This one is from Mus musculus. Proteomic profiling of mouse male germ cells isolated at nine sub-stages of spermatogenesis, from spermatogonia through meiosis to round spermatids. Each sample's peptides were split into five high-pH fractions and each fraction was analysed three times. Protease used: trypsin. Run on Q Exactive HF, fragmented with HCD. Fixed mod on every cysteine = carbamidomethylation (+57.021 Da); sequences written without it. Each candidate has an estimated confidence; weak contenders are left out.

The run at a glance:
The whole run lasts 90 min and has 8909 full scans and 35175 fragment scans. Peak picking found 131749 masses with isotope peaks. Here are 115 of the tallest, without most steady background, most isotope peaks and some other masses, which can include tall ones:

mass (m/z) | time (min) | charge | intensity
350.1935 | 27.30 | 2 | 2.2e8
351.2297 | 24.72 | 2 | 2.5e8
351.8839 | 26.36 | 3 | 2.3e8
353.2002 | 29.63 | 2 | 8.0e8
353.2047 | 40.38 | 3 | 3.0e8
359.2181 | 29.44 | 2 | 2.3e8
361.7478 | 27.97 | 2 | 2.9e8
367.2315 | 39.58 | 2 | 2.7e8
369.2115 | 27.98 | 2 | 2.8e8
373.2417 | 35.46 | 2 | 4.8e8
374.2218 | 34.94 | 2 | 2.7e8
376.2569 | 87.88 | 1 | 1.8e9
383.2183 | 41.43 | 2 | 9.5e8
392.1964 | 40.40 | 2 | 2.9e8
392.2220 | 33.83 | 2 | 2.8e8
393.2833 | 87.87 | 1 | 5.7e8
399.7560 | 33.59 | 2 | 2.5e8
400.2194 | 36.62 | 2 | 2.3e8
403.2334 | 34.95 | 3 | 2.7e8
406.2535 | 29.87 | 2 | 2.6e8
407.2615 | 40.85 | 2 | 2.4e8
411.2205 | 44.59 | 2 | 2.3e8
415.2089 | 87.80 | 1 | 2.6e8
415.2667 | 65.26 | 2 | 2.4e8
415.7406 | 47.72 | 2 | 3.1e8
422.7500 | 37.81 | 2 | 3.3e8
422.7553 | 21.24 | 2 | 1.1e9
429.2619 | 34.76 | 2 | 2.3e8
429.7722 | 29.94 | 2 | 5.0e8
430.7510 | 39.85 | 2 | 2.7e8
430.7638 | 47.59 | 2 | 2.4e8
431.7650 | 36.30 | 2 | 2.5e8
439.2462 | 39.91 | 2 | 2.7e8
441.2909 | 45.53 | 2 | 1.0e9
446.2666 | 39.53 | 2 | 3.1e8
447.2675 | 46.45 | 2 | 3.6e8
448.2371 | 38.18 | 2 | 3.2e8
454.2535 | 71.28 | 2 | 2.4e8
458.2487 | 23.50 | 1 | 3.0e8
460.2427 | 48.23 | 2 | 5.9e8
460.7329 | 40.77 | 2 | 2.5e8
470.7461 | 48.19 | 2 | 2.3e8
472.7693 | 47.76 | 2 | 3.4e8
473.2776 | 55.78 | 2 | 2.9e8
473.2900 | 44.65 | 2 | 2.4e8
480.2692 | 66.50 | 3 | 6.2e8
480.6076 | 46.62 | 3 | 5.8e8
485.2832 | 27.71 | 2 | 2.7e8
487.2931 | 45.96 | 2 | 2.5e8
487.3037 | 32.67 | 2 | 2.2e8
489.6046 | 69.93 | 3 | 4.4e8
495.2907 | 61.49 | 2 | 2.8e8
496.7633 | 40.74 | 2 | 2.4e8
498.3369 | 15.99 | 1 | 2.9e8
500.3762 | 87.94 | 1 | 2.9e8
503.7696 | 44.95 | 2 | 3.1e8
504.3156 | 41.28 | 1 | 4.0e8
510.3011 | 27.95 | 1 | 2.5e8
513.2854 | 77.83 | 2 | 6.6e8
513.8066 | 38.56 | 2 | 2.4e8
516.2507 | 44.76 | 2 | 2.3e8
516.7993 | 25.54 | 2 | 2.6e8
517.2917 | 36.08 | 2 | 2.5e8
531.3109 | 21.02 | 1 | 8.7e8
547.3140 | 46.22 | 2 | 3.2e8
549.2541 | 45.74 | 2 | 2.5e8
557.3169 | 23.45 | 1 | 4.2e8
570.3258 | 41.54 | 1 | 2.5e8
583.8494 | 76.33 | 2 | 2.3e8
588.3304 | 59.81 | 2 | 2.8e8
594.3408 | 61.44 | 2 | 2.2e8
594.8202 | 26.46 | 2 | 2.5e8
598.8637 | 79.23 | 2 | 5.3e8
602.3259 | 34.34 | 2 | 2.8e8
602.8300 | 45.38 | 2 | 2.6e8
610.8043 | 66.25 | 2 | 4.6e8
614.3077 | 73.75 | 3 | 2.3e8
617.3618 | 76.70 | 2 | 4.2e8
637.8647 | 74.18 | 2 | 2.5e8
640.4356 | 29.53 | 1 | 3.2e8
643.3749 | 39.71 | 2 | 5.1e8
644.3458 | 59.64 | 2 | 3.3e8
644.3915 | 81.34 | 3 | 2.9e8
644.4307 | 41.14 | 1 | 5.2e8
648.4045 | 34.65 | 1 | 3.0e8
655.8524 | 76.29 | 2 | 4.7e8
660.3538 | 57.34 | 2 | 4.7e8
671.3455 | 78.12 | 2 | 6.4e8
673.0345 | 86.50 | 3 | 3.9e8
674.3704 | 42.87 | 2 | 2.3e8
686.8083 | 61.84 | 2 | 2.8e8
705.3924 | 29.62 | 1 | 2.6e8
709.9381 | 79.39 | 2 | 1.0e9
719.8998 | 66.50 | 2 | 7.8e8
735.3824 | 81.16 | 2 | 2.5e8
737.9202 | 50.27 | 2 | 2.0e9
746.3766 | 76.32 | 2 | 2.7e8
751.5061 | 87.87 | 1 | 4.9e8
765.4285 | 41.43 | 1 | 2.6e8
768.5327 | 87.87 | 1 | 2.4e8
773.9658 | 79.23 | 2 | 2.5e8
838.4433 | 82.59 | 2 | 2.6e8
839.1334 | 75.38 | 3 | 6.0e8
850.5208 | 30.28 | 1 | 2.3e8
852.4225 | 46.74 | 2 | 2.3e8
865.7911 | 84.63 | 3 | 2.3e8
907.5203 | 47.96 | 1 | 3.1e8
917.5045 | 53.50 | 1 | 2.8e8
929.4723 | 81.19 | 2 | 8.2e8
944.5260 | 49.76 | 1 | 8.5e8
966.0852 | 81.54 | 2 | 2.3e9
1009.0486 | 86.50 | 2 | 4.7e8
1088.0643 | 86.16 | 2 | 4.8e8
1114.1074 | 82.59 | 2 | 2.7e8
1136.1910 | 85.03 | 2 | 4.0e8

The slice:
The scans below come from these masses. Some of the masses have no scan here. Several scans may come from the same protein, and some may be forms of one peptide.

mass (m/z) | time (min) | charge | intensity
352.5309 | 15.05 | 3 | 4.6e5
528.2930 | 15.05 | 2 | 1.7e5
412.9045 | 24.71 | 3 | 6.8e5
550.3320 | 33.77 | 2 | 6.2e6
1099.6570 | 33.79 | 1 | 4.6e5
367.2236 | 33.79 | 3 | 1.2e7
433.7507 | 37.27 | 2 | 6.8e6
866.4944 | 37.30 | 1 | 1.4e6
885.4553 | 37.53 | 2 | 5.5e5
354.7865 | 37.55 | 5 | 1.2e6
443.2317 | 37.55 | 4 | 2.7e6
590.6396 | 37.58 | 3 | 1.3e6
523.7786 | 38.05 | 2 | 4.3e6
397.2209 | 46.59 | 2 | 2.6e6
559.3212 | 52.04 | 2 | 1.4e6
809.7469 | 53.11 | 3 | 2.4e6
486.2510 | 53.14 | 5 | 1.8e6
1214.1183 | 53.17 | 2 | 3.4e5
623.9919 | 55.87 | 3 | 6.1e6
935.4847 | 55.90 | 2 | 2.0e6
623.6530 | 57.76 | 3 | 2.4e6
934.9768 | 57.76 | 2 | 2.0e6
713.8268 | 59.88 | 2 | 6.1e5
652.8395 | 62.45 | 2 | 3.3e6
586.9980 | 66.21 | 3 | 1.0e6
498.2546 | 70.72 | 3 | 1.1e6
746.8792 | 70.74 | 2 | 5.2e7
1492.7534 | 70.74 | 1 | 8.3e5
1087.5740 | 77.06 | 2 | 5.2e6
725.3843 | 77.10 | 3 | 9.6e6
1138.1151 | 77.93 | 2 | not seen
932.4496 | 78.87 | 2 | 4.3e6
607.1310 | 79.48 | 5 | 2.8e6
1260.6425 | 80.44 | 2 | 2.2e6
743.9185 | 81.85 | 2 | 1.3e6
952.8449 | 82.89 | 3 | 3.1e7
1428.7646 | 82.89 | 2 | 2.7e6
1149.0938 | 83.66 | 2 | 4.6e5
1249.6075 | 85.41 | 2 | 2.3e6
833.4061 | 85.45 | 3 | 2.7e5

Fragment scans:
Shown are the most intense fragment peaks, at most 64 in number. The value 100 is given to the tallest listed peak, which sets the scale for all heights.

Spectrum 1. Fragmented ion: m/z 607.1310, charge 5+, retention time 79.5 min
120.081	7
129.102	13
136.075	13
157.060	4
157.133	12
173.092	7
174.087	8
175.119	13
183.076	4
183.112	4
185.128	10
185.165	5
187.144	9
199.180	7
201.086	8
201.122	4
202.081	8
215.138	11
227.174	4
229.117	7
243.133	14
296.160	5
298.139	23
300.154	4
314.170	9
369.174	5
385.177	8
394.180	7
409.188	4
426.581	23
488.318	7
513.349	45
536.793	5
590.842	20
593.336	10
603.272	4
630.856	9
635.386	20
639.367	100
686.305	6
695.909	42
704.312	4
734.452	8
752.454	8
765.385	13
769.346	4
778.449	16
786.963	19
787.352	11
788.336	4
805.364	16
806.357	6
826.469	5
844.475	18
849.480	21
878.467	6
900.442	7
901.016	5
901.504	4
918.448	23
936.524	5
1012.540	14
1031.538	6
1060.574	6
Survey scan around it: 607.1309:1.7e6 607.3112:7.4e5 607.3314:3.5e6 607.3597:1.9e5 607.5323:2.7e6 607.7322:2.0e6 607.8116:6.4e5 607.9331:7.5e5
Proposed peptide: no reliable match

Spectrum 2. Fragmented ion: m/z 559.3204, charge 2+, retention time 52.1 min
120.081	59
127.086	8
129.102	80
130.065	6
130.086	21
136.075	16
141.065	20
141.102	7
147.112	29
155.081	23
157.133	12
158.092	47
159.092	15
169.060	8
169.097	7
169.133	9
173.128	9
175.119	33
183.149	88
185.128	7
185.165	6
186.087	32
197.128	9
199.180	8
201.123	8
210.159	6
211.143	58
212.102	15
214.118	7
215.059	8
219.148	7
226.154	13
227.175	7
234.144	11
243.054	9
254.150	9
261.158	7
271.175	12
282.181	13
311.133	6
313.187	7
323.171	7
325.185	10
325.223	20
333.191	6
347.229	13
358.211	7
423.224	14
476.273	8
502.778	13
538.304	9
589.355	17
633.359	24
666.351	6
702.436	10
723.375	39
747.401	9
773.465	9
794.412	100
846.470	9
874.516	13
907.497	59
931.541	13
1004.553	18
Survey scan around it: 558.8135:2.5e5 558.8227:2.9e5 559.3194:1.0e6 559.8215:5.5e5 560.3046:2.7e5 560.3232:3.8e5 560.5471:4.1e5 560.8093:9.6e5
Proposed peptide: LPLAGQYSLR (prob. 99%)
Protein: Cyclin-dependent kinase 10 (Cdk10, Q3UMM4)
Assigned peaks: 136.075 is immonium Y | 157.133 is internal LA-CO | 158.092 is y1-NH3 | 173.128 is internal SL-CO | 175.119 is y1 | 183.149 is a2 | 185.128 is internal LA | 186.087 is internal GQ | 201.123 is internal SL | 211.143 is b2 | 271.175 is y2-NH3 | 282.181 is internal PLA | 358.211 is y3-NH3 | 502.778 is y9 2+ | 666.351 is y5 | 723.375 is y6 | 794.412 is y7 | 907.497 is y8 | 1004.553 is y9

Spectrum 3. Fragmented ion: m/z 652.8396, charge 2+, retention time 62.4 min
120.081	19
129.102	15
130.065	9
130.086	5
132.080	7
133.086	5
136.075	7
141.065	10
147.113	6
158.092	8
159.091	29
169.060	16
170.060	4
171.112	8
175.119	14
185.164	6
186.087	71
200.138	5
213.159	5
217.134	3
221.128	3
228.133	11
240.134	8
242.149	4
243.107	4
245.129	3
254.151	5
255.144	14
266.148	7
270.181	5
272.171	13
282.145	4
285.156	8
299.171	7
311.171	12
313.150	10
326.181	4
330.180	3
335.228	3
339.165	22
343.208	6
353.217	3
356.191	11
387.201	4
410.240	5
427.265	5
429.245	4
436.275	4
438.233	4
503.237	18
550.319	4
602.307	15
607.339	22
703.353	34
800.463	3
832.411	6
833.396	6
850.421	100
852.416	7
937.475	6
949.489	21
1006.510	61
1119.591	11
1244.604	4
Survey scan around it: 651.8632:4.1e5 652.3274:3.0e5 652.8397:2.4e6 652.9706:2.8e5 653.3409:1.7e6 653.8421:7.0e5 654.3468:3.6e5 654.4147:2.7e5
Proposed peptide: ANLGVFTVCAPR (prob. 99%)
Protein: Structural maintenance of chromosomes flexible hinge domain-containing protein 1 (Smchd1, Q6P5D8)
Assigned peaks: 120.081 is immonium F | 158.092 is a2 | 169.060 is b2-NH3 | 171.112 is internal LG | 175.119 is y1 | 186.087 is b2 | 200.138 is internal NL-CO | 228.133 is internal NL | 255.144 is y2-NH3 | 270.181 is internal LGV | 272.171 is y2 | 282.145 is b3-NH3 | 285.156 is internal NLG | 299.171 is b3 | 326.181 is y3-NH3 | 339.165 is b4-NH3 | 343.208 is y3 | 356.191 is b4 | 438.233 is b5-NH3 | 503.237 is y4 | 602.307 is y5 | 703.353 is y6 | 832.411 is y7-H2O | 833.396 is y7-NH3 | 850.421 is y7 | 949.489 is y8 | 1006.510 is y9 | 1119.591 is y10

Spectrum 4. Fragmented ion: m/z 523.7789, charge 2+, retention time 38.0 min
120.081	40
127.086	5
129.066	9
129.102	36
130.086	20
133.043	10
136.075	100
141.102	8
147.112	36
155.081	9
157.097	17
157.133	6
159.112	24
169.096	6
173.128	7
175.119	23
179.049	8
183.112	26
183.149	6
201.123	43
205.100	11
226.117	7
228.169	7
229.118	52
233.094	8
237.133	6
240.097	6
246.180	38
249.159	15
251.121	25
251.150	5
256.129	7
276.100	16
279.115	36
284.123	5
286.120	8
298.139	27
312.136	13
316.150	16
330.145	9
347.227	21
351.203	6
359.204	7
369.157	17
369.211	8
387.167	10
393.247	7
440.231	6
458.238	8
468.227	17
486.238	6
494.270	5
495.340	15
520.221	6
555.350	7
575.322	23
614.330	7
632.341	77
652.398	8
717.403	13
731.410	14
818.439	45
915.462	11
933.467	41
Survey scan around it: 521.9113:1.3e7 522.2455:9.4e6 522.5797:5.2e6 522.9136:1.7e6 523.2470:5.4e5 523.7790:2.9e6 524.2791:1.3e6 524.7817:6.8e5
Proposed peptide: IDSVGPMTVK (prob. 99%)
Protein: Testis-expressed protein 101 (Tex101, Q9JMI7)
Assigned peaks: 127.086 is internal GP-CO | 129.102 is y1-H2O | 130.086 is y1-NH3 | 147.112 is y1 | 155.081 is internal GP | 157.097 is internal VG | 201.123 is a2 | 205.100 is internal MT-CO | 228.169 is y2-H2O | 229.118 is b2 | 233.094 is internal MT | 246.180 is y2 | 286.120 is internal GPM | 298.139 is b3-H2O | 312.136 is internal PMT-H2O | 316.150 is b3 | 330.145 is internal PMT | 347.227 is y3 | 387.167 is internal GPMT | 575.322 is y5 | 614.330 is y6-H2O | 632.341 is y6 | 731.410 is y7 | 818.439 is y8 | 915.462 is y9-H2O | 933.467 is y9

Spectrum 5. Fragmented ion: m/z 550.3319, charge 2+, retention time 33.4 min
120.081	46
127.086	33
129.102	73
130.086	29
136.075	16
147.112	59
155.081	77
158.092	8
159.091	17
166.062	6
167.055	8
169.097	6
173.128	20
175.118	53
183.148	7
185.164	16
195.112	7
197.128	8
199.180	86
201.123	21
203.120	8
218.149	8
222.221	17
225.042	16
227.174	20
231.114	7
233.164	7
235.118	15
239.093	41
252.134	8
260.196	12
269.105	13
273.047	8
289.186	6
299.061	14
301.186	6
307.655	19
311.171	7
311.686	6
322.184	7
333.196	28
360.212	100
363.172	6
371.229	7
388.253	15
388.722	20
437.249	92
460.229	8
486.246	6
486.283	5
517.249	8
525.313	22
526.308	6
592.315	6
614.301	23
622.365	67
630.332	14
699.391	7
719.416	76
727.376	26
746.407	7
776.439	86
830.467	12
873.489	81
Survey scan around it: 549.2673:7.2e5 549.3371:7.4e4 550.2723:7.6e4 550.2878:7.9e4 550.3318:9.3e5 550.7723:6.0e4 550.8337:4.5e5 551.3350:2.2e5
Proposed peptide: LLPGPPHQLK (prob. 99%)
Protein: Structural maintenance of chromosomes flexible hinge domain-containing protein 1 (Smchd1, Q6P5D8)
Assigned peaks: 127.086 is internal PG-CO | 129.102 is y1-H2O | 130.086 is y1-NH3 | 147.112 is y1 | 155.081 is internal PG | 195.112 is internal PP | 199.180 is a2 | 227.174 is b2 | 235.118 is internal PH | 252.134 is internal PGP | 260.196 is y2 | 311.686 is y5 2+ | 360.212 is y6 2+ | 371.229 is y3-NH3 | 388.253 is y3 | 388.722 is y7 2+ | 437.249 is y8 2+ | 460.229 is internal PPHQ | 486.246 is internal PGPPH | 525.313 is y4 | 614.301 is internal PGPPHQ | 622.365 is y5 | 719.416 is y6 | 776.439 is y7 | 873.489 is y8

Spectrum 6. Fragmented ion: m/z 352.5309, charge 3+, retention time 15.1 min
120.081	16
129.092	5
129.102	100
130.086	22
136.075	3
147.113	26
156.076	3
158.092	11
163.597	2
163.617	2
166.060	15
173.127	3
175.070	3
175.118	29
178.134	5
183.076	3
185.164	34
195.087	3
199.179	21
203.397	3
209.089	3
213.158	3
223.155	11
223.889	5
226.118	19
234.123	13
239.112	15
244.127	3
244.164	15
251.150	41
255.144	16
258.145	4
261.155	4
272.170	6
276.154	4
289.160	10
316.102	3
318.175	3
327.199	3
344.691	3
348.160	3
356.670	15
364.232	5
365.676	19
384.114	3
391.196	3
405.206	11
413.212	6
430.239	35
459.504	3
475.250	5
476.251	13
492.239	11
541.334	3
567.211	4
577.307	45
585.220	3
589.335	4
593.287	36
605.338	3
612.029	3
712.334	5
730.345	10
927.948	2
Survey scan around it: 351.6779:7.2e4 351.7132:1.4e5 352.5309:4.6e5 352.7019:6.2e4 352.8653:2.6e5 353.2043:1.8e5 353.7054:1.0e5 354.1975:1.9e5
Proposed peptide: VILHTSSGNK (prob. 99%)
Protein: Structural maintenance of chromosomes flexible hinge domain-containing protein 1 (Smchd1, Q6P5D8)
Assigned peaks: 129.102 is y1-H2O | 130.086 is y1-NH3 | 147.113 is y1 | 185.164 is a2 | 213.158 is b2 | 244.127 is y2-NH3 | 261.155 is y2 | 318.175 is y3 | 356.670 is y7-H2O 2+ | 364.232 is internal ILH | 365.676 is y7 2+ | 405.206 is y4 | 413.212 is y8-H2O 2+ | 492.239 is y5 | 593.287 is y6 | 712.334 is y7-H2O | 730.345 is y7

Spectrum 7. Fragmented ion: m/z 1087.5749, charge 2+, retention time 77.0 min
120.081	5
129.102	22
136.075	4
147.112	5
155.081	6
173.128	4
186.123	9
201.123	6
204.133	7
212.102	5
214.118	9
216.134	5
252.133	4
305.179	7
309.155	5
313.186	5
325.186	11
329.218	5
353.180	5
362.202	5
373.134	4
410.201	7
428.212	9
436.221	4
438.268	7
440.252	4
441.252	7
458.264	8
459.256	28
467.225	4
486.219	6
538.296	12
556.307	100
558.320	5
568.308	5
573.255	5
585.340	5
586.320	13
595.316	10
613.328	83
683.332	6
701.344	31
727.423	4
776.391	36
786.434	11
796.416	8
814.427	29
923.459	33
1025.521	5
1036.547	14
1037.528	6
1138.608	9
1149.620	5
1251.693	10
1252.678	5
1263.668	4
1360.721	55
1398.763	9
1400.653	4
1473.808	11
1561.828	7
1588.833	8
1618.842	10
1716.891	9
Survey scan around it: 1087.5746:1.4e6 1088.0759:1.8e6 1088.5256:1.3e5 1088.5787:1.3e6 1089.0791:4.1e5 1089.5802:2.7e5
Proposed peptide: KSLEGADLPNLLFYGPPGTGK (prob. 99%)
Protein: Replication factor C subunit 4 (Rfc4, Q99J62)
Assigned peaks: 120.081 is immonium F | 129.102 is y1-H2O | 136.075 is immonium Y | 147.112 is y1 | 155.081 is internal GP | 173.128 is internal SL-CO | 186.123 is y2-H2O | 201.123 is internal SL | 204.133 is y2 | 212.102 is internal PN | 216.134 is b2 | 252.133 is internal GPP | 305.179 is y3 | 309.155 is internal GPPG | 325.186 is internal LPN | 329.218 is b3 | 353.180 is internal PPGT | 362.202 is y4 | 373.134 is internal EGAD | 410.201 is internal PPGTG | 438.268 is internal LPNL | 440.252 is b4-H2O | 458.264 is b4 | 459.256 is y5 | 538.296 is y6-H2O | 556.307 is y6 | 558.320 is a6 | 568.308 is b6-H2O | 585.340 is internal PNLLF | 586.320 is b6 | 595.316 is y7-H2O | 613.328 is y7 | 683.332 is b7-H2O | 701.344 is b7 | 776.391 is y8 | 786.434 is a8 | 796.416 is b8-H2O | 814.427 is b8 | 923.459 is y9 | 1025.521 is b10 | 1036.547 is y10 | 1138.608 is b11 | 1149.620 is y11 | 1251.693 is b12 | 1263.668 is y12 | 1360.721 is y13 | 1398.763 is b13 | 1473.808 is y14 | 1561.828 is b14 | 1588.833 is y15 | 1618.842 is b15 | 1716.891 is y17

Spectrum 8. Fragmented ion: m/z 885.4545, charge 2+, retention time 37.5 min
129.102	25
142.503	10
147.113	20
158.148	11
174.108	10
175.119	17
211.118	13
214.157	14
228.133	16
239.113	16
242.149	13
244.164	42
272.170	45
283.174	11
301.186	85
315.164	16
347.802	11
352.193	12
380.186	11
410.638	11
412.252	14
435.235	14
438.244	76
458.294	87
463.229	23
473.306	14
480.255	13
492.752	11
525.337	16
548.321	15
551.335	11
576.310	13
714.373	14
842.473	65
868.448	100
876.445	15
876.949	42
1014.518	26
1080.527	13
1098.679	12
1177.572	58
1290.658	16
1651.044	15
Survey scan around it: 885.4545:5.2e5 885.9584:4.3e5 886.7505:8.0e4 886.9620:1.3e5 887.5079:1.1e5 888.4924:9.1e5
Proposed peptide: QLTHIYHYYIHGPK (prob. 99%)
Protein: Structural maintenance of chromosomes flexible hinge domain-containing protein 1 (Smchd1, Q6P5D8)
Assigned peaks: 129.102 is y1-H2O | 147.113 is y1 | 211.118 is internal TH-CO | 214.157 is a2 | 239.113 is internal TH | 242.149 is b2 | 244.164 is y2 | 283.174 is y3-H2O | 301.186 is y3 | 438.244 is y4 | 463.229 is b4-NH3 | 480.255 is b4 | 551.335 is y5 | 576.310 is b5-NH3 | 876.445 is parent-H2O 2+ | 876.949 is parent-NH3 2+ | 1014.518 is y8 | 1177.572 is y9 | 1290.658 is y10

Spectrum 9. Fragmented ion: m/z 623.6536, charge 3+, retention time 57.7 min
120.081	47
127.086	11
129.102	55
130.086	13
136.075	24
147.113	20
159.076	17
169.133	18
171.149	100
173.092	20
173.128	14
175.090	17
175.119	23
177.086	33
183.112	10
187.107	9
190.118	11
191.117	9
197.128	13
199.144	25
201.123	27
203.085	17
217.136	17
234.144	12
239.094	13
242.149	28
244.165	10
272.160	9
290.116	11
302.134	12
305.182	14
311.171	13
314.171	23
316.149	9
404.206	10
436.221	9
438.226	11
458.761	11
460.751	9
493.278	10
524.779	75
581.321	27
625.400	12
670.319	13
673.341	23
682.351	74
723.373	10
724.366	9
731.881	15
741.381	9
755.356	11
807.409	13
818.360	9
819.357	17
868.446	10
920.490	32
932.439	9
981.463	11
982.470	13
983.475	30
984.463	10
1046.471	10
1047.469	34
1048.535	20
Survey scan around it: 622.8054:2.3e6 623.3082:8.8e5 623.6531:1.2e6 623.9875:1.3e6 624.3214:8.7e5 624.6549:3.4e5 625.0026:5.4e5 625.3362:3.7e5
Proposed peptide: KVQHQDALQISDVVMAS (prob. 90%)
Protein: Importin subunit beta-1 (Kpnb1, P70168)
Assigned peaks: 159.076 is y2-H2O | 177.086 is y2 | 290.116 is y3-H2O | 302.134 is internal SDV | 314.171 is internal DVV | 316.149 is internal ISD | 404.206 is b7 2+ | 460.751 is b8 2+ | 524.779 is b9 2+ | 581.321 is b10 2+ | 673.341 is b12-H2O 2+ | 682.351 is b12 2+ | 723.373 is b13-NH3 2+ | 731.881 is b13 2+ | 807.409 is b7 | 920.490 is b8 | 932.439 is y9-NH3

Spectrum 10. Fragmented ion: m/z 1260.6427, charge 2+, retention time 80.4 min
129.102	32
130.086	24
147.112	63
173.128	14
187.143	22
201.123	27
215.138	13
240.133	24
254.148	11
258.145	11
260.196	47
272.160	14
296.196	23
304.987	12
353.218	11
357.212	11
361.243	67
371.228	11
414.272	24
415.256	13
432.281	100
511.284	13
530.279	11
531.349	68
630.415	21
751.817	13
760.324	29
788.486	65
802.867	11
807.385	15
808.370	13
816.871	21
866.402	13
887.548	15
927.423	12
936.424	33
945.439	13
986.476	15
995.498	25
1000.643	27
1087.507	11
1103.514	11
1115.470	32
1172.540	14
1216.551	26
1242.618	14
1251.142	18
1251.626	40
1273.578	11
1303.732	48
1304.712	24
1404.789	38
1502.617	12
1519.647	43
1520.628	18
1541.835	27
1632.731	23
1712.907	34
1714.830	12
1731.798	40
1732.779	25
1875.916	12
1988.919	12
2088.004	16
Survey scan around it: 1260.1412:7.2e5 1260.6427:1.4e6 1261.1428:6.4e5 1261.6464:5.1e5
Proposed peptide: LSITDNYGNHTGMDLVGTVVATIK as its M+1 isotope (prob. 99%)
Protein: Structural maintenance of chromosomes flexible hinge domain-containing protein 1 (Smchd1, Q6P5D8)
Assigned peaks: 129.102 is y1-H2O | 130.086 is y1-NH3 | 147.112 is y1 | 173.128 is a2 | 187.143 is internal IT-CO | 201.123 is b2 | 215.138 is internal IT | 240.133 is internal VGT-H2O | 254.148 is internal VAT-H2O | 258.145 is internal VGT | 260.196 is y2 | 272.160 is internal VAT | 296.196 is b3-H2O | 357.212 is internal VGTV | 361.243 is y3 | 371.228 is internal LVGT | 414.272 is y4-H2O | 415.256 is b4 | 432.281 is y4 | 530.279 is b5 | 531.349 is y5 | 630.415 is y6 | 751.817 is b14-NH3 2+ | 760.324 is b14 2+ | 788.486 is y8 | 807.385 is b7 | 816.871 is b15 2+ | 866.402 is b16 2+ | 887.548 is y9 | 936.424 is b18-H2O 2+ | 945.439 is b18 2+ | 995.498 is y19 2+ | 1000.643 is y10 | 1216.551 is b11 | 1251.142 is parent-H2O 2+ | 1251.626 is parent-NH3 2+ | 1273.578 is b12 | 1303.732 is y13 | 1404.789 is y14 | 1502.617 is b14-NH3 | 1519.647 is b14 | 1541.835 is y15 | 1632.731 is b15 | 1712.907 is y17 | 1731.798 is b16 | 1988.919 is b19 | 2088.004 is b20

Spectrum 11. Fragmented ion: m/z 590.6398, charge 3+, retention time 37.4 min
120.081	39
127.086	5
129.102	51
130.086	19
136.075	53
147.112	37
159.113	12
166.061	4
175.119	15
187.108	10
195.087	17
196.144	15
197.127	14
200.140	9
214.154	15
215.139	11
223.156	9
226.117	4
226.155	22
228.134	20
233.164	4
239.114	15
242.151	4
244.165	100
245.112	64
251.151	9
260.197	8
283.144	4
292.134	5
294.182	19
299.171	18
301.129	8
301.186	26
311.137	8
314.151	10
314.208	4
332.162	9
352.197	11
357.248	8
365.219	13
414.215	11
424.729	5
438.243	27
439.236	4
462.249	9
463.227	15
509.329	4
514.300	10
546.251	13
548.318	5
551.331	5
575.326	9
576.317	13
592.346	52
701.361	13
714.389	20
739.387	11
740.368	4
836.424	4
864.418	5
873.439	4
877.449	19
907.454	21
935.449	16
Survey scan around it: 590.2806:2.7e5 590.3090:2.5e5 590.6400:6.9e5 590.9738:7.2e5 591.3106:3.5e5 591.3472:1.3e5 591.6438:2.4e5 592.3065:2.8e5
The same neutral mass as scan 8, in a different charge state and at about the same time. Recurring here: that scan's b2, y1, y2, y3, y4 and y5.
Proposed peptide: QLTHIYHYYIHGPK (prob. 99%)
Protein: Structural maintenance of chromosomes flexible hinge domain-containing protein 1 (Smchd1, Q6P5D8)
Assigned peaks: 129.102 is y1-H2O | 130.086 is y1-NH3 | 136.075 is immonium Y | 147.112 is y1 | 214.154 is a2 | 226.155 is y2-H2O | 242.151 is b2 | 244.165 is y2 | 301.186 is y3 | 352.197 is internal LTH | 414.215 is internal HIY | 438.243 is y4 | 439.236 is y7 2+ | 462.249 is b4-H2O | 463.227 is b4-NH3 | 551.331 is y5 | 575.326 is b5-H2O | 576.317 is b5-NH3 | 714.389 is y6 | 739.387 is b6-NH3 | 877.449 is y7

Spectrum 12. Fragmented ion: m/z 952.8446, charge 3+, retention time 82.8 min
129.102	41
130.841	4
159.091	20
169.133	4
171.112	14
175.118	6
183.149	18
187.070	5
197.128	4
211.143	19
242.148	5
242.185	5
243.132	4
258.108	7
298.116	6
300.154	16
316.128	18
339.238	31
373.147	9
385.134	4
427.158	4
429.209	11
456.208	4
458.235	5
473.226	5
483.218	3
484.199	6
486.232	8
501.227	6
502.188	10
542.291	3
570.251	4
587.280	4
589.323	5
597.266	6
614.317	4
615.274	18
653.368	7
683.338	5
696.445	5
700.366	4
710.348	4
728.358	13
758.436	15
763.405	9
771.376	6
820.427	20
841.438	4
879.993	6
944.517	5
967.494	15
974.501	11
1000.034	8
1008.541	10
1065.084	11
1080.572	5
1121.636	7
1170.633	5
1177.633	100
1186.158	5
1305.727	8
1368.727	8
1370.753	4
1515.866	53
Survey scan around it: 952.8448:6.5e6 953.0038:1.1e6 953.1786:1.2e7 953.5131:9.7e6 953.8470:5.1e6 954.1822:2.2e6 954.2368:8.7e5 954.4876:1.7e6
Proposed peptide: IGEWELIQESGVPLKPLFGPGYTGIR (prob. 99%)
Protein: Ubiquitin carboxyl-terminal hydrolase 5 (Usp5, P56399)
Assigned peaks: 159.091 is immonium W | 169.133 is internal VP-CO | 171.112 is b2 | 175.118 is y1 | 183.149 is internal PL-CO | 187.070 is internal GE | 197.128 is internal VP | 211.143 is internal PL | 242.148 is internal IQ | 242.185 is internal LK | 243.132 is internal EL | 258.108 is internal QE | 298.116 is internal EW-H2O | 300.154 is b3 | 316.128 is internal EW | 339.238 is internal PLK | 373.147 is internal GEW | 429.209 is internal WEL | 458.235 is a4 | 486.232 is b4 | 502.188 is internal GEWE | 542.291 is internal WELI | 587.280 is a5 | 589.323 is y11 2+ | 597.266 is b5-H2O | 615.274 is b5 | 653.368 is y12 2+ | 696.445 is internal PLKPLF | 700.366 is a6 | 710.348 is b6-H2O | 728.358 is b6 | 758.436 is y14 2+ | 763.405 is y7 | 820.427 is y8 | 841.438 is b7 | 879.993 is y17 2+ | 944.517 is y18 2+ | 967.494 is y9 | 1000.034 is y19-NH3 2+ | 1008.541 is y19 2+ | 1065.084 is y20 2+ | 1080.572 is y10 | 1121.636 is y21 2+ | 1177.633 is y11 | 1186.158 is y22 2+ | 1305.727 is y12 | 1515.866 is y14

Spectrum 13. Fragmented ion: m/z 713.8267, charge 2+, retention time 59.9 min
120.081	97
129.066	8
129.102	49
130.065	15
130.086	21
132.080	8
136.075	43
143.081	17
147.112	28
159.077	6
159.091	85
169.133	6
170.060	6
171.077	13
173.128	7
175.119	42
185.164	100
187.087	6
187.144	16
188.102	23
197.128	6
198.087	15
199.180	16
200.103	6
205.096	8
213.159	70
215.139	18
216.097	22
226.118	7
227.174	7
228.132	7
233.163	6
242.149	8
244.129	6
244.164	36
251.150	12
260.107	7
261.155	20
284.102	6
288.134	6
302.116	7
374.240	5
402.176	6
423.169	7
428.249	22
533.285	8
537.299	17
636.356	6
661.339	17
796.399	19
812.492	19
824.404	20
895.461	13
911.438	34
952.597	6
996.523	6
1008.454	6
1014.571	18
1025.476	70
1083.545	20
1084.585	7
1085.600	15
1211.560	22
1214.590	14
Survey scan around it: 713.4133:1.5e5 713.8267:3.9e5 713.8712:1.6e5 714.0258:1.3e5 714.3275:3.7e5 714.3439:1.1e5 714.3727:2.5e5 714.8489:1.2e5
Proposed peptide: NTWNSYQNMLR (prob. 99%)
Protein: Putative phospholipase B-like 2 (Plbd2, Q3TCN2)
Assigned peaks: 136.075 is immonium Y | 159.091 is immonium W | 175.119 is y1 | 188.102 is a2 | 198.087 is b2-H2O | 216.097 is b2 | 402.176 is b3 | 533.285 is y4 | 661.339 is y5 | 824.404 is y6 | 911.438 is y7 | 1008.454 is y8-NH3 | 1025.476 is y8 | 1211.560 is y9

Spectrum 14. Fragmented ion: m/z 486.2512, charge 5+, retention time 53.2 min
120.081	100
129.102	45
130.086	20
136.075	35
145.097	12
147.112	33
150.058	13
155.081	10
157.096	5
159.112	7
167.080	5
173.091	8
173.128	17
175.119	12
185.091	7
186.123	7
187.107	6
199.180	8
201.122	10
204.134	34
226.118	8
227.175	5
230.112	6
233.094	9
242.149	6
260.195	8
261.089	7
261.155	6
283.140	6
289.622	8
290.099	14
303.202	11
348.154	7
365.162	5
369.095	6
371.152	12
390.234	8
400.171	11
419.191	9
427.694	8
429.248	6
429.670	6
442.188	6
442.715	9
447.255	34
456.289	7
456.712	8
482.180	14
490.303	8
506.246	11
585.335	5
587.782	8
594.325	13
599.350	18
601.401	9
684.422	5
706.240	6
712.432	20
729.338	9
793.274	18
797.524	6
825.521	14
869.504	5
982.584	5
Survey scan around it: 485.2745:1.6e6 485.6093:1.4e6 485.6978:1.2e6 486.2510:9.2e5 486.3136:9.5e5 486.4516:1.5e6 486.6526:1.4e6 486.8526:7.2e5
Proposed peptide: MEKGEHSIVYLKPSYAFGSVGK (prob. 99%)
Protein: Peptidyl-prolyl cis-trans isomerase FKBP4 (Fkbp4, P30416)
Assigned peaks: 120.081 is immonium F | 129.102 is y1-H2O | 130.086 is y1-NH3 | 136.075 is immonium Y | 147.112 is y1 | 157.096 is internal VG | 167.080 is internal PS-H2O | 173.128 is internal SI-CO | 185.091 is internal PS | 186.123 is y2-H2O | 187.107 is y2-NH3 | 201.122 is internal SI | 204.134 is y2 | 233.094 is a2 | 261.089 is b2 | 303.202 is y3 | 348.154 is internal PSY | 390.234 is y4 | 400.171 is b7 2+ | 419.191 is internal PSYA | 429.248 is y5-H2O | 447.255 is y5 | 456.712 is b8 2+ | 506.246 is b9 2+ | 587.782 is b10 2+ | 594.325 is y6

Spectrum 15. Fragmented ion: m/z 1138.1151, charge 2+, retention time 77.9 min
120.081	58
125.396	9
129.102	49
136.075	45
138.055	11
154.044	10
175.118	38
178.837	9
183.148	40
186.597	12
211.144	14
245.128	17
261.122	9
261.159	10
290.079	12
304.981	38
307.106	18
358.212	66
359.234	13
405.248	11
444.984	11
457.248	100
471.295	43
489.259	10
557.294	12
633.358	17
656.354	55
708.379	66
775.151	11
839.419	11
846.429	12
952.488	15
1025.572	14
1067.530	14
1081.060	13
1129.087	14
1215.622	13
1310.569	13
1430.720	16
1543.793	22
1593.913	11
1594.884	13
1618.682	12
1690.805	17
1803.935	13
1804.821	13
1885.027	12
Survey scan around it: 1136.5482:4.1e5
Proposed peptide: KYLEVVLNTLQQASQAQVDK (prob. 90%)
Protein: Importin subunit beta-1 (Kpnb1, P70168)
Assigned peaks: 129.102 is y1-H2O | 136.075 is immonium Y | 405.248 is b3 | 633.358 is b5 | 846.429 is y8 | 1215.622 is y11 | 1430.720 is y13 | 1543.793 is y14

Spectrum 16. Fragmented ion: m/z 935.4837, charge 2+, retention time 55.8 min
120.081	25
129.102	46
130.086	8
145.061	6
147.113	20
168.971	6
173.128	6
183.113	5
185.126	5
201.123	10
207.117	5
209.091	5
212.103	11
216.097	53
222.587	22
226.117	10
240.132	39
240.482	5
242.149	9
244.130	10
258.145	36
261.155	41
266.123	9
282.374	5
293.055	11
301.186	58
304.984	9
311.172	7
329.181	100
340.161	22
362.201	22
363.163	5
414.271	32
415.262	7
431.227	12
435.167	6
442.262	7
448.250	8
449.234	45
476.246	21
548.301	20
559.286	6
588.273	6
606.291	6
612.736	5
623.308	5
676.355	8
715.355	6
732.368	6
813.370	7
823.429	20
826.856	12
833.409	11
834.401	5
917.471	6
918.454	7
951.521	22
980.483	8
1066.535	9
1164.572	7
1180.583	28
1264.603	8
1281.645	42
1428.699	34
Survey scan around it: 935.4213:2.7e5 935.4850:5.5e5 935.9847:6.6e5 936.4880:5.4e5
Proposed peptide: ISGALFTNDKFQVSTNK (prob. 99%)
Protein: Structural maintenance of chromosomes flexible hinge domain-containing protein 1 (Smchd1, Q6P5D8)
Assigned peaks: 120.081 is immonium F | 129.102 is y1-H2O | 130.086 is y1-NH3 | 145.061 is internal SG | 147.113 is y1 | 173.128 is a2 | 183.113 is b2-H2O | 185.126 is internal AL | 201.123 is b2 | 216.097 is internal TN | 240.132 is b3-H2O | 242.149 is internal GAL | 244.130 is y2-NH3 | 258.145 is b3 | 261.155 is y2 | 301.186 is a4 | 311.172 is b4-H2O | 329.181 is b4 | 362.201 is y3 | 363.163 is internal FTN | 414.271 is a5 | 431.227 is y4-H2O | 442.262 is b5 | 449.234 is y4 | 476.246 is internal LFTN | 548.301 is y5 | 676.355 is y6 | 823.429 is y7 | 951.521 is y8 | 1066.535 is y9 | 1180.583 is y10 | 1264.603 is y11-NH3 | 1281.645 is y11 | 1428.699 is y12

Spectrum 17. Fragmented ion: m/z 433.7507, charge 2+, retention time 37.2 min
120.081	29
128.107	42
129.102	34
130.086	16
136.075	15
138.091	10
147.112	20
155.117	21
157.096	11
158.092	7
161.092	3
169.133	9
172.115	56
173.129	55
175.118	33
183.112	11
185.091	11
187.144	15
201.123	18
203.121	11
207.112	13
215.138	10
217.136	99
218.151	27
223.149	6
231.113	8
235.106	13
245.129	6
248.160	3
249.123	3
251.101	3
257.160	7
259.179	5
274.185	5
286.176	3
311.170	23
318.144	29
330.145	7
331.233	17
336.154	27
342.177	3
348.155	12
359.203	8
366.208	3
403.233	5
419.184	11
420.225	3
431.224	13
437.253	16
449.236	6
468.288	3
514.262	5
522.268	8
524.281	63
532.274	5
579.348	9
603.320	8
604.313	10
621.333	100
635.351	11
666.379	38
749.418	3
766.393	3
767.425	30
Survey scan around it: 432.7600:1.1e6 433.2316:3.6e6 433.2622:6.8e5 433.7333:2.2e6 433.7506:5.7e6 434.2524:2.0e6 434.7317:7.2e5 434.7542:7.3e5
Proposed peptide: VTSFTLAK (prob. 99%)
Protein: Putative phospholipase B-like 2 (Plbd2, Q3TCN2)
Assigned peaks: 120.081 is immonium F | 129.102 is y1-H2O | 130.086 is y1-NH3 | 147.112 is y1 | 173.129 is a2 | 183.112 is b2-H2O | 201.123 is b2 | 218.151 is y2 | 286.176 is internal TLA | 318.144 is internal TSF-H2O | 331.233 is y3 | 336.154 is internal TSF | 449.236 is internal SFTL | 579.348 is y5 | 666.379 is y6 | 749.418 is y7-H2O | 767.425 is y7

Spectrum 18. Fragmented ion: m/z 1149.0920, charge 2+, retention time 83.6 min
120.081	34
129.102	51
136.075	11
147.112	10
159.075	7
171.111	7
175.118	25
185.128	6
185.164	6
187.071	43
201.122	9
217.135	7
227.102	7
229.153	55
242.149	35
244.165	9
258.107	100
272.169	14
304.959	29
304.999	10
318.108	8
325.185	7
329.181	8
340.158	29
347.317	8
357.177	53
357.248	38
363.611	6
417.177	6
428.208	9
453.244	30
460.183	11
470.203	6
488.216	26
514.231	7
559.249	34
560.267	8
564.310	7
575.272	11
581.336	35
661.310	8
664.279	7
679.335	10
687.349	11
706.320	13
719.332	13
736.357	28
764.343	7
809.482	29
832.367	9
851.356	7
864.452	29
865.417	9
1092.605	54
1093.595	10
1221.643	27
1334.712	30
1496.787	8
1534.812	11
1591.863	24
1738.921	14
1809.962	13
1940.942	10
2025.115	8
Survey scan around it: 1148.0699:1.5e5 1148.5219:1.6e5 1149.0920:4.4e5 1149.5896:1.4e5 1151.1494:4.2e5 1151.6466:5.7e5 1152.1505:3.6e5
Proposed peptide: DAAVMAFGSILEGPEPNQLKPL (prob. 99%)
Protein: Importin subunit beta-1 (Kpnb1, P70168)
Assigned peaks: 120.081 is immonium F | 159.075 is a2 | 171.111 is internal AV | 187.071 is b2 | 201.122 is internal SI | 227.102 is internal PE | 229.153 is y2 | 242.149 is internal QL | 258.107 is b3 | 329.181 is a4 | 340.158 is internal PNQ | 357.177 is b4 | 357.248 is y3 | 453.244 is internal PNQL | 470.203 is b5-H2O | 488.216 is b5 | 559.249 is b6 | 581.336 is internal PNQLK | 679.335 is internal PEPNQL | 706.320 is b7 | 809.482 is y7 | 832.367 is b9-H2O | 1092.605 is y10 | 1221.643 is y11 | 1334.712 is y12 | 1591.863 is y15 | 1738.921 is y16 | 1809.962 is y17 | 1940.942 is b19

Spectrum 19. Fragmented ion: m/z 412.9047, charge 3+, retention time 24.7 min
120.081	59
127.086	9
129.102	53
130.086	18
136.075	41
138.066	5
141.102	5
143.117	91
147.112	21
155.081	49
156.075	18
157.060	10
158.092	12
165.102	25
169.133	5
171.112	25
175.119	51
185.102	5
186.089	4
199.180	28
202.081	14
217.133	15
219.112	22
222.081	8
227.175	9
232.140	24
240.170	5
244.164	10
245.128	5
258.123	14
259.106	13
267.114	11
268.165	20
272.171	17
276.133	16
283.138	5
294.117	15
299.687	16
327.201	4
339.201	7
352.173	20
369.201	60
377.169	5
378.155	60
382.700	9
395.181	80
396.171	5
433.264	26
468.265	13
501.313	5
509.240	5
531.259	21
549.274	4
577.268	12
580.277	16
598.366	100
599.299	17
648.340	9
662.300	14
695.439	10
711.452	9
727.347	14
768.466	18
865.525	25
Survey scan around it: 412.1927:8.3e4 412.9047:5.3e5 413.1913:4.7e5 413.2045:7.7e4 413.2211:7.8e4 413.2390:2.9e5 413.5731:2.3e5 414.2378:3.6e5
Proposed peptide: AVSNPGLPTKPR (prob. 99%)
Protein: Protein SPT2 homolog (Spty2d1, Q68FG3)
Assigned peaks: 143.117 is a2 | 158.092 is y1-NH3 | 171.112 is b2 | 175.119 is y1 | 268.165 is internal PGL | 272.171 is y2 | 299.687 is y5 2+ | 327.201 is internal PTK | 433.264 is y8 2+ | 501.313 is y4 | 509.240 is b6-NH3 | 598.366 is y5 | 711.452 is y6 | 768.466 is y7 | 865.525 is y8

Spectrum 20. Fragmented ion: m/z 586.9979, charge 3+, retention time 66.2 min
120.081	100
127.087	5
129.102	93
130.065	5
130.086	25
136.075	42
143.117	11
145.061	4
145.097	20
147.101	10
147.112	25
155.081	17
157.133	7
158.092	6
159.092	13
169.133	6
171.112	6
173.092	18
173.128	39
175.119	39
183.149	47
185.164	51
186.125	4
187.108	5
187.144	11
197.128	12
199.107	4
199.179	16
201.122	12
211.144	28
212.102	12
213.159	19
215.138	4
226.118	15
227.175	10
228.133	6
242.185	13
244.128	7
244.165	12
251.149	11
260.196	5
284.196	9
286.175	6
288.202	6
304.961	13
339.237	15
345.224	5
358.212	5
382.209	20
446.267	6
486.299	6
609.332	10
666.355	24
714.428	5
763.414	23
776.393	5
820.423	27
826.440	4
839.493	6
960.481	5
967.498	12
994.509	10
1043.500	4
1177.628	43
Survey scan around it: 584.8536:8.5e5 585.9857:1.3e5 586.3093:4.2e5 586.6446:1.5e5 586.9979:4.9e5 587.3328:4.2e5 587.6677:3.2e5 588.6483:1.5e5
Relative to scan 12, this peptide measures about 1097.54 Da lighter. Recurring here: scan 12's y1, y7, y8, y9 and y11.
Proposed peptide: SGVPLKPLFGPGYTGIR (prob. 99%)
Protein: Ubiquitin carboxyl-terminal hydrolase 5 (Usp5, P56399)
Assigned peaks: 120.081 is immonium F | 136.075 is immonium Y | 145.061 is b2 | 158.092 is y1-NH3 | 175.119 is y1 | 212.102 is internal GPG | 226.118 is b3-H2O | 244.128 is b3 | 288.202 is y2 | 339.237 is internal PLK | 345.224 is y3 | 358.212 is internal PLF | 382.209 is y7 2+ | 446.267 is y4 | 609.332 is y5 | 666.355 is y6 | 763.414 is y7 | 820.423 is y8 | 967.498 is y9 | 1177.628 is y11

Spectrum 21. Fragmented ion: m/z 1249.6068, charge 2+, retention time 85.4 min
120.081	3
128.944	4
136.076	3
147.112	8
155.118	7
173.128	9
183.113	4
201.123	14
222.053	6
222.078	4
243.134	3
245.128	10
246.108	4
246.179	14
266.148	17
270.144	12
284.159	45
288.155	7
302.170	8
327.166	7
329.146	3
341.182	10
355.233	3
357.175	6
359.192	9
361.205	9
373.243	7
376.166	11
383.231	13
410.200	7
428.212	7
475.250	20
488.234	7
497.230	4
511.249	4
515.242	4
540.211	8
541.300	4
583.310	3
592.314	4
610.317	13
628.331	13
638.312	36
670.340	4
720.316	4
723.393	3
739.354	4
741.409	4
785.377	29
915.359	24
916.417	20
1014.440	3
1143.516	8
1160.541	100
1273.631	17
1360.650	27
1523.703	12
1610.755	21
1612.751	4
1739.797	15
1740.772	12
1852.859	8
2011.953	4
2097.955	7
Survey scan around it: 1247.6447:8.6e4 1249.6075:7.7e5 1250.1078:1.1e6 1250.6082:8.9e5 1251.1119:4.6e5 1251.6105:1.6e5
Proposed peptide: LSTVSGTLESYSLPFMFYNDVK (prob. 99%)
Protein: Structural maintenance of chromosomes flexible hinge domain-containing protein 1 (Smchd1, Q6P5D8)
Assigned peaks: 120.081 is immonium F | 136.076 is immonium Y | 147.112 is y1 | 173.128 is a2 | 183.113 is b2-H2O | 201.123 is b2 | 243.134 is internal LE | 245.128 is internal PF | 246.108 is internal SGT | 246.179 is y2 | 270.144 is internal STV-H2O | 284.159 is b3-H2O | 288.155 is internal STV | 302.170 is b3 | 329.146 is internal NDV | 359.192 is internal SGTL | 361.205 is y3 | 376.166 is internal PFM | 383.231 is b4-H2O | 475.250 is y4 | 628.331 is b7-H2O | 638.312 is y5 | 741.409 is b8-H2O | 785.377 is y6 | 916.417 is y7 | 1143.516 is y9-NH3 | 1160.541 is y9 | 1273.631 is y10 | 1360.650 is y11 | 1523.703 is y12 | 1610.755 is y13 | 1739.797 is y14 | 1852.859 is y15 | 2097.955 is y18

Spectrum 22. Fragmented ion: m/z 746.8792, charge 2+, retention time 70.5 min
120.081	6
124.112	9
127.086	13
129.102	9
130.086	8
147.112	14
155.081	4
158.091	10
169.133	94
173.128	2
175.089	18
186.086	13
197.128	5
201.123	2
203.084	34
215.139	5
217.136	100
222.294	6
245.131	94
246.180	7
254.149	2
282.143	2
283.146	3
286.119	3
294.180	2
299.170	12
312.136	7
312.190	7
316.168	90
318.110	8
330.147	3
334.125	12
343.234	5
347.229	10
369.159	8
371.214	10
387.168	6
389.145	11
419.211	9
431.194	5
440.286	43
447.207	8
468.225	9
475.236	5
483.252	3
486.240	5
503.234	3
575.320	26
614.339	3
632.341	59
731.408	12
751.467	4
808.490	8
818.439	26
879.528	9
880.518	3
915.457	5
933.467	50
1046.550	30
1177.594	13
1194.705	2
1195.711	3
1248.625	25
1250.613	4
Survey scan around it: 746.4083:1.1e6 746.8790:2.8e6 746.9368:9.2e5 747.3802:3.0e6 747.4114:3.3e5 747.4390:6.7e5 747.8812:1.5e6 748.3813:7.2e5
Against scan 4, this peptide measures about 446.20 Da heavier. Recurring here: that scan's y1, y2, y3, y5, y6, y7, y8 and y9.
Proposed peptide: LMAMIDSVGPMTVK (prob. 99%)
Protein: Testis-expressed protein 101 (Tex101, Q9JMI7)
Assigned peaks: 127.086 is internal GP-CO | 129.102 is y1-H2O | 130.086 is y1-NH3 | 147.112 is y1 | 155.081 is internal GP | 173.128 is internal TV-CO | 175.089 is internal MA-CO | 201.123 is internal TV | 203.084 is internal MA | 217.136 is a2 | 245.131 is b2 | 246.180 is y2 | 254.149 is internal VGP | 286.119 is internal GPM | 312.136 is internal PMT-H2O | 316.168 is b3 | 330.147 is internal PMT | 334.125 is internal MAM | 347.229 is y3 | 387.168 is internal GPMT | 419.211 is a4 | 431.194 is internal AMID | 447.207 is b4 | 575.320 is y5 | 632.341 is y6 | 731.408 is y7 | 818.439 is y8 | 915.457 is y9-H2O | 933.467 is y9 | 1046.550 is y10 | 1177.594 is y11 | 1248.625 is y12
Apparently also in the isolation window: NALTTLAGPLTPPVK, charge 2, m/z 746.94; its peaks: 186.086 is b2 | 299.170 is b3 | 343.234 is y3 | 440.286 is y4 | 751.467 is y7 | 808.490 is y8 | 879.528 is y9 | 1194.705 is y12

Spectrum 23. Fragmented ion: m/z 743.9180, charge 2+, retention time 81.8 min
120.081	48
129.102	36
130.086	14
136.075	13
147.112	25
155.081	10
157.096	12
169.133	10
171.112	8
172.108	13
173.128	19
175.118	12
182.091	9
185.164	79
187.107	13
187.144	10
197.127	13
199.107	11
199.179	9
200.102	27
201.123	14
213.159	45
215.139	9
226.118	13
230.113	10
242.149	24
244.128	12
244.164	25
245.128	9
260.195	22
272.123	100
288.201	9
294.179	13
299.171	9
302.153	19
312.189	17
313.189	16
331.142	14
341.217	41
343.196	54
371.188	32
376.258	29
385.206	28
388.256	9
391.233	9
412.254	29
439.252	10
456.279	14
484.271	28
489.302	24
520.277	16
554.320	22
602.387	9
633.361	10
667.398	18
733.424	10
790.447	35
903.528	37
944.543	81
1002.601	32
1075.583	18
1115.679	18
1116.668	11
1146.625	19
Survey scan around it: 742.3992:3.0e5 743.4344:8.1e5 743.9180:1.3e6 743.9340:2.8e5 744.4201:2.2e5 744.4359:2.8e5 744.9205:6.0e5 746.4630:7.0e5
Proposed peptide: VIQAMPTLIELMK (prob. 98%)
Protein: Importin subunit beta-1 (Kpnb1, P70168)
Assigned peaks: 129.102 is y1-H2O | 130.086 is y1-NH3 | 147.112 is y1 | 185.164 is a2 | 213.159 is b2 | 294.179 is internal PTL-H2O | 312.189 is internal PTL | 331.142 is internal QAM | 341.217 is b3 | 391.233 is y3 | 412.254 is b4 | 520.277 is y4 | 554.320 is internal PTLIE | 633.361 is y5 | 667.398 is internal PTLIEL | 944.543 is y8 | 1075.583 is y9 | 1146.625 is y10

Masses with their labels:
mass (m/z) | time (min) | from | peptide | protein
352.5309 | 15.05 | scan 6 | VILHTSSGNK | Smchd1
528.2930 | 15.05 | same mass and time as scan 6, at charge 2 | VILHTSSGNK | Smchd1
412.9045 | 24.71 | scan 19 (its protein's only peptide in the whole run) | AVSNPGLPTKPR | Spty2d1 (rests on one peptide)
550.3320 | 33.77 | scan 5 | LLPGPPHQLK | Smchd1
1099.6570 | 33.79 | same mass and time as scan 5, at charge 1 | LLPGPPHQLK | Smchd1
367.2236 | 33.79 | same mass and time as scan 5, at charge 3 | LLPGPPHQLK | Smchd1
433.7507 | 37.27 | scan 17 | VTSFTLAK | Plbd2
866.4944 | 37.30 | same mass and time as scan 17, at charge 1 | VTSFTLAK | Plbd2
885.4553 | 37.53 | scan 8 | QLTHIYHYYIHGPK | Smchd1
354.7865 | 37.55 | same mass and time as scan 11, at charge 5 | QLTHIYHYYIHGPK | Smchd1
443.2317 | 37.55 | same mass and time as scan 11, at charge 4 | QLTHIYHYYIHGPK | Smchd1
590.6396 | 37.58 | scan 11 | QLTHIYHYYIHGPK | Smchd1
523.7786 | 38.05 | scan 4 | IDSVGPMTVK | Tex101
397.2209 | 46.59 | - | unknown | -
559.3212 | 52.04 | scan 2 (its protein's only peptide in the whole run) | LPLAGQYSLR | Cdk10 (rests on one peptide)
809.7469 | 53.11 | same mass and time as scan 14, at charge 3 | MEKGEHSIVYLKPSYAFGSVGK | Fkbp4
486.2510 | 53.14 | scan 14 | MEKGEHSIVYLKPSYAFGSVGK | Fkbp4
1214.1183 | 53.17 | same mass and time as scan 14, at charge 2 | MEKGEHSIVYLKPSYAFGSVGK | Fkbp4
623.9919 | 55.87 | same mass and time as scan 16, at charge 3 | ISGALFTNDKFQVSTNK | Smchd1
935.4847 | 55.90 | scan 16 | ISGALFTNDKFQVSTNK | Smchd1
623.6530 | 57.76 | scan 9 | KVQHQDALQISDVVMAS | Kpnb1
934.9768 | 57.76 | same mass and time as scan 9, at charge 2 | KVQHQDALQISDVVMAS | Kpnb1
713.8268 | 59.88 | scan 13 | NTWNSYQNMLR | Plbd2
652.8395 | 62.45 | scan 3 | ANLGVFTVCAPR | Smchd1
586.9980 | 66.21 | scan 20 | SGVPLKPLFGPGYTGIR | Usp5
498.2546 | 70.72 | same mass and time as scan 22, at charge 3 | LMAMIDSVGPMTVK | Tex101
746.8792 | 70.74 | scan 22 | LMAMIDSVGPMTVK | Tex101
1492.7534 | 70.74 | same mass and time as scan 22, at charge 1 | LMAMIDSVGPMTVK | Tex101
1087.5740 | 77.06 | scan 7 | KSLEGADLPNLLFYGPPGTGK | Rfc4
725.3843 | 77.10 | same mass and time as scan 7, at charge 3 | KSLEGADLPNLLFYGPPGTGK | Rfc4
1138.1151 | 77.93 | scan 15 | KYLEVVLNTLQQASQAQVDK | Kpnb1
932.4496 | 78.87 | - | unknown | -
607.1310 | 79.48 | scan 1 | unknown | -
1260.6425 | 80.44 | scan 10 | LSITDNYGNHTGMDLVGTVVATIK as its M+1 isotope | Smchd1
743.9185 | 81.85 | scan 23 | VIQAMPTLIELMK | Kpnb1
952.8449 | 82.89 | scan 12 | IGEWELIQESGVPLKPLFGPGYTGIR | Usp5
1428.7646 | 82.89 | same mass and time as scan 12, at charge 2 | IGEWELIQESGVPLKPLFGPGYTGIR | Usp5
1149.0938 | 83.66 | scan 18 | DAAVMAFGSILEGPEPNQLKPL | Kpnb1
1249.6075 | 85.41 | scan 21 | LSTVSGTLESYSLPFMFYNDVK | Smchd1
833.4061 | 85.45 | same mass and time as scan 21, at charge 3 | LSTVSGTLESYSLPFMFYNDVK | Smchd1

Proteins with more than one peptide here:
- Scans 3, 5, 6, 8, 10, 11, 16 and 21: 7 peptides of Structural maintenance of chromosomes flexible hinge domain-containing protein 1 (Smchd1, Q6P5D8). These scans cover residues 345-358, 509-525, 750-759, 922-931, 1326-1337, 1520-1543 and 1598-1619 of its 2007 residues.
- Scans 4 and 22: 2 peptides of Testis-expressed protein 101 (Tex101, Q9JMI7). These scans cover residues 194-207 of its 250 residues.
- Scans 9, 15, 18 and 23: 4 peptides of Importin subunit beta-1 (Kpnb1, P70168). These scans cover residues 384-418, 594-610 and 730-749 of its 876 residues.
- Scans 12 and 20: 2 peptides of Ubiquitin carboxyl-terminal hydrolase 5 (Usp5, P56399). These scans cover residues 304-329 of its 858 residues.
- Scans 13 and 17: 2 peptides of Putative phospholipase B-like 2 (Plbd2, Q3TCN2). These scans cover residues 267-277 and 540-547 of its 594 residues.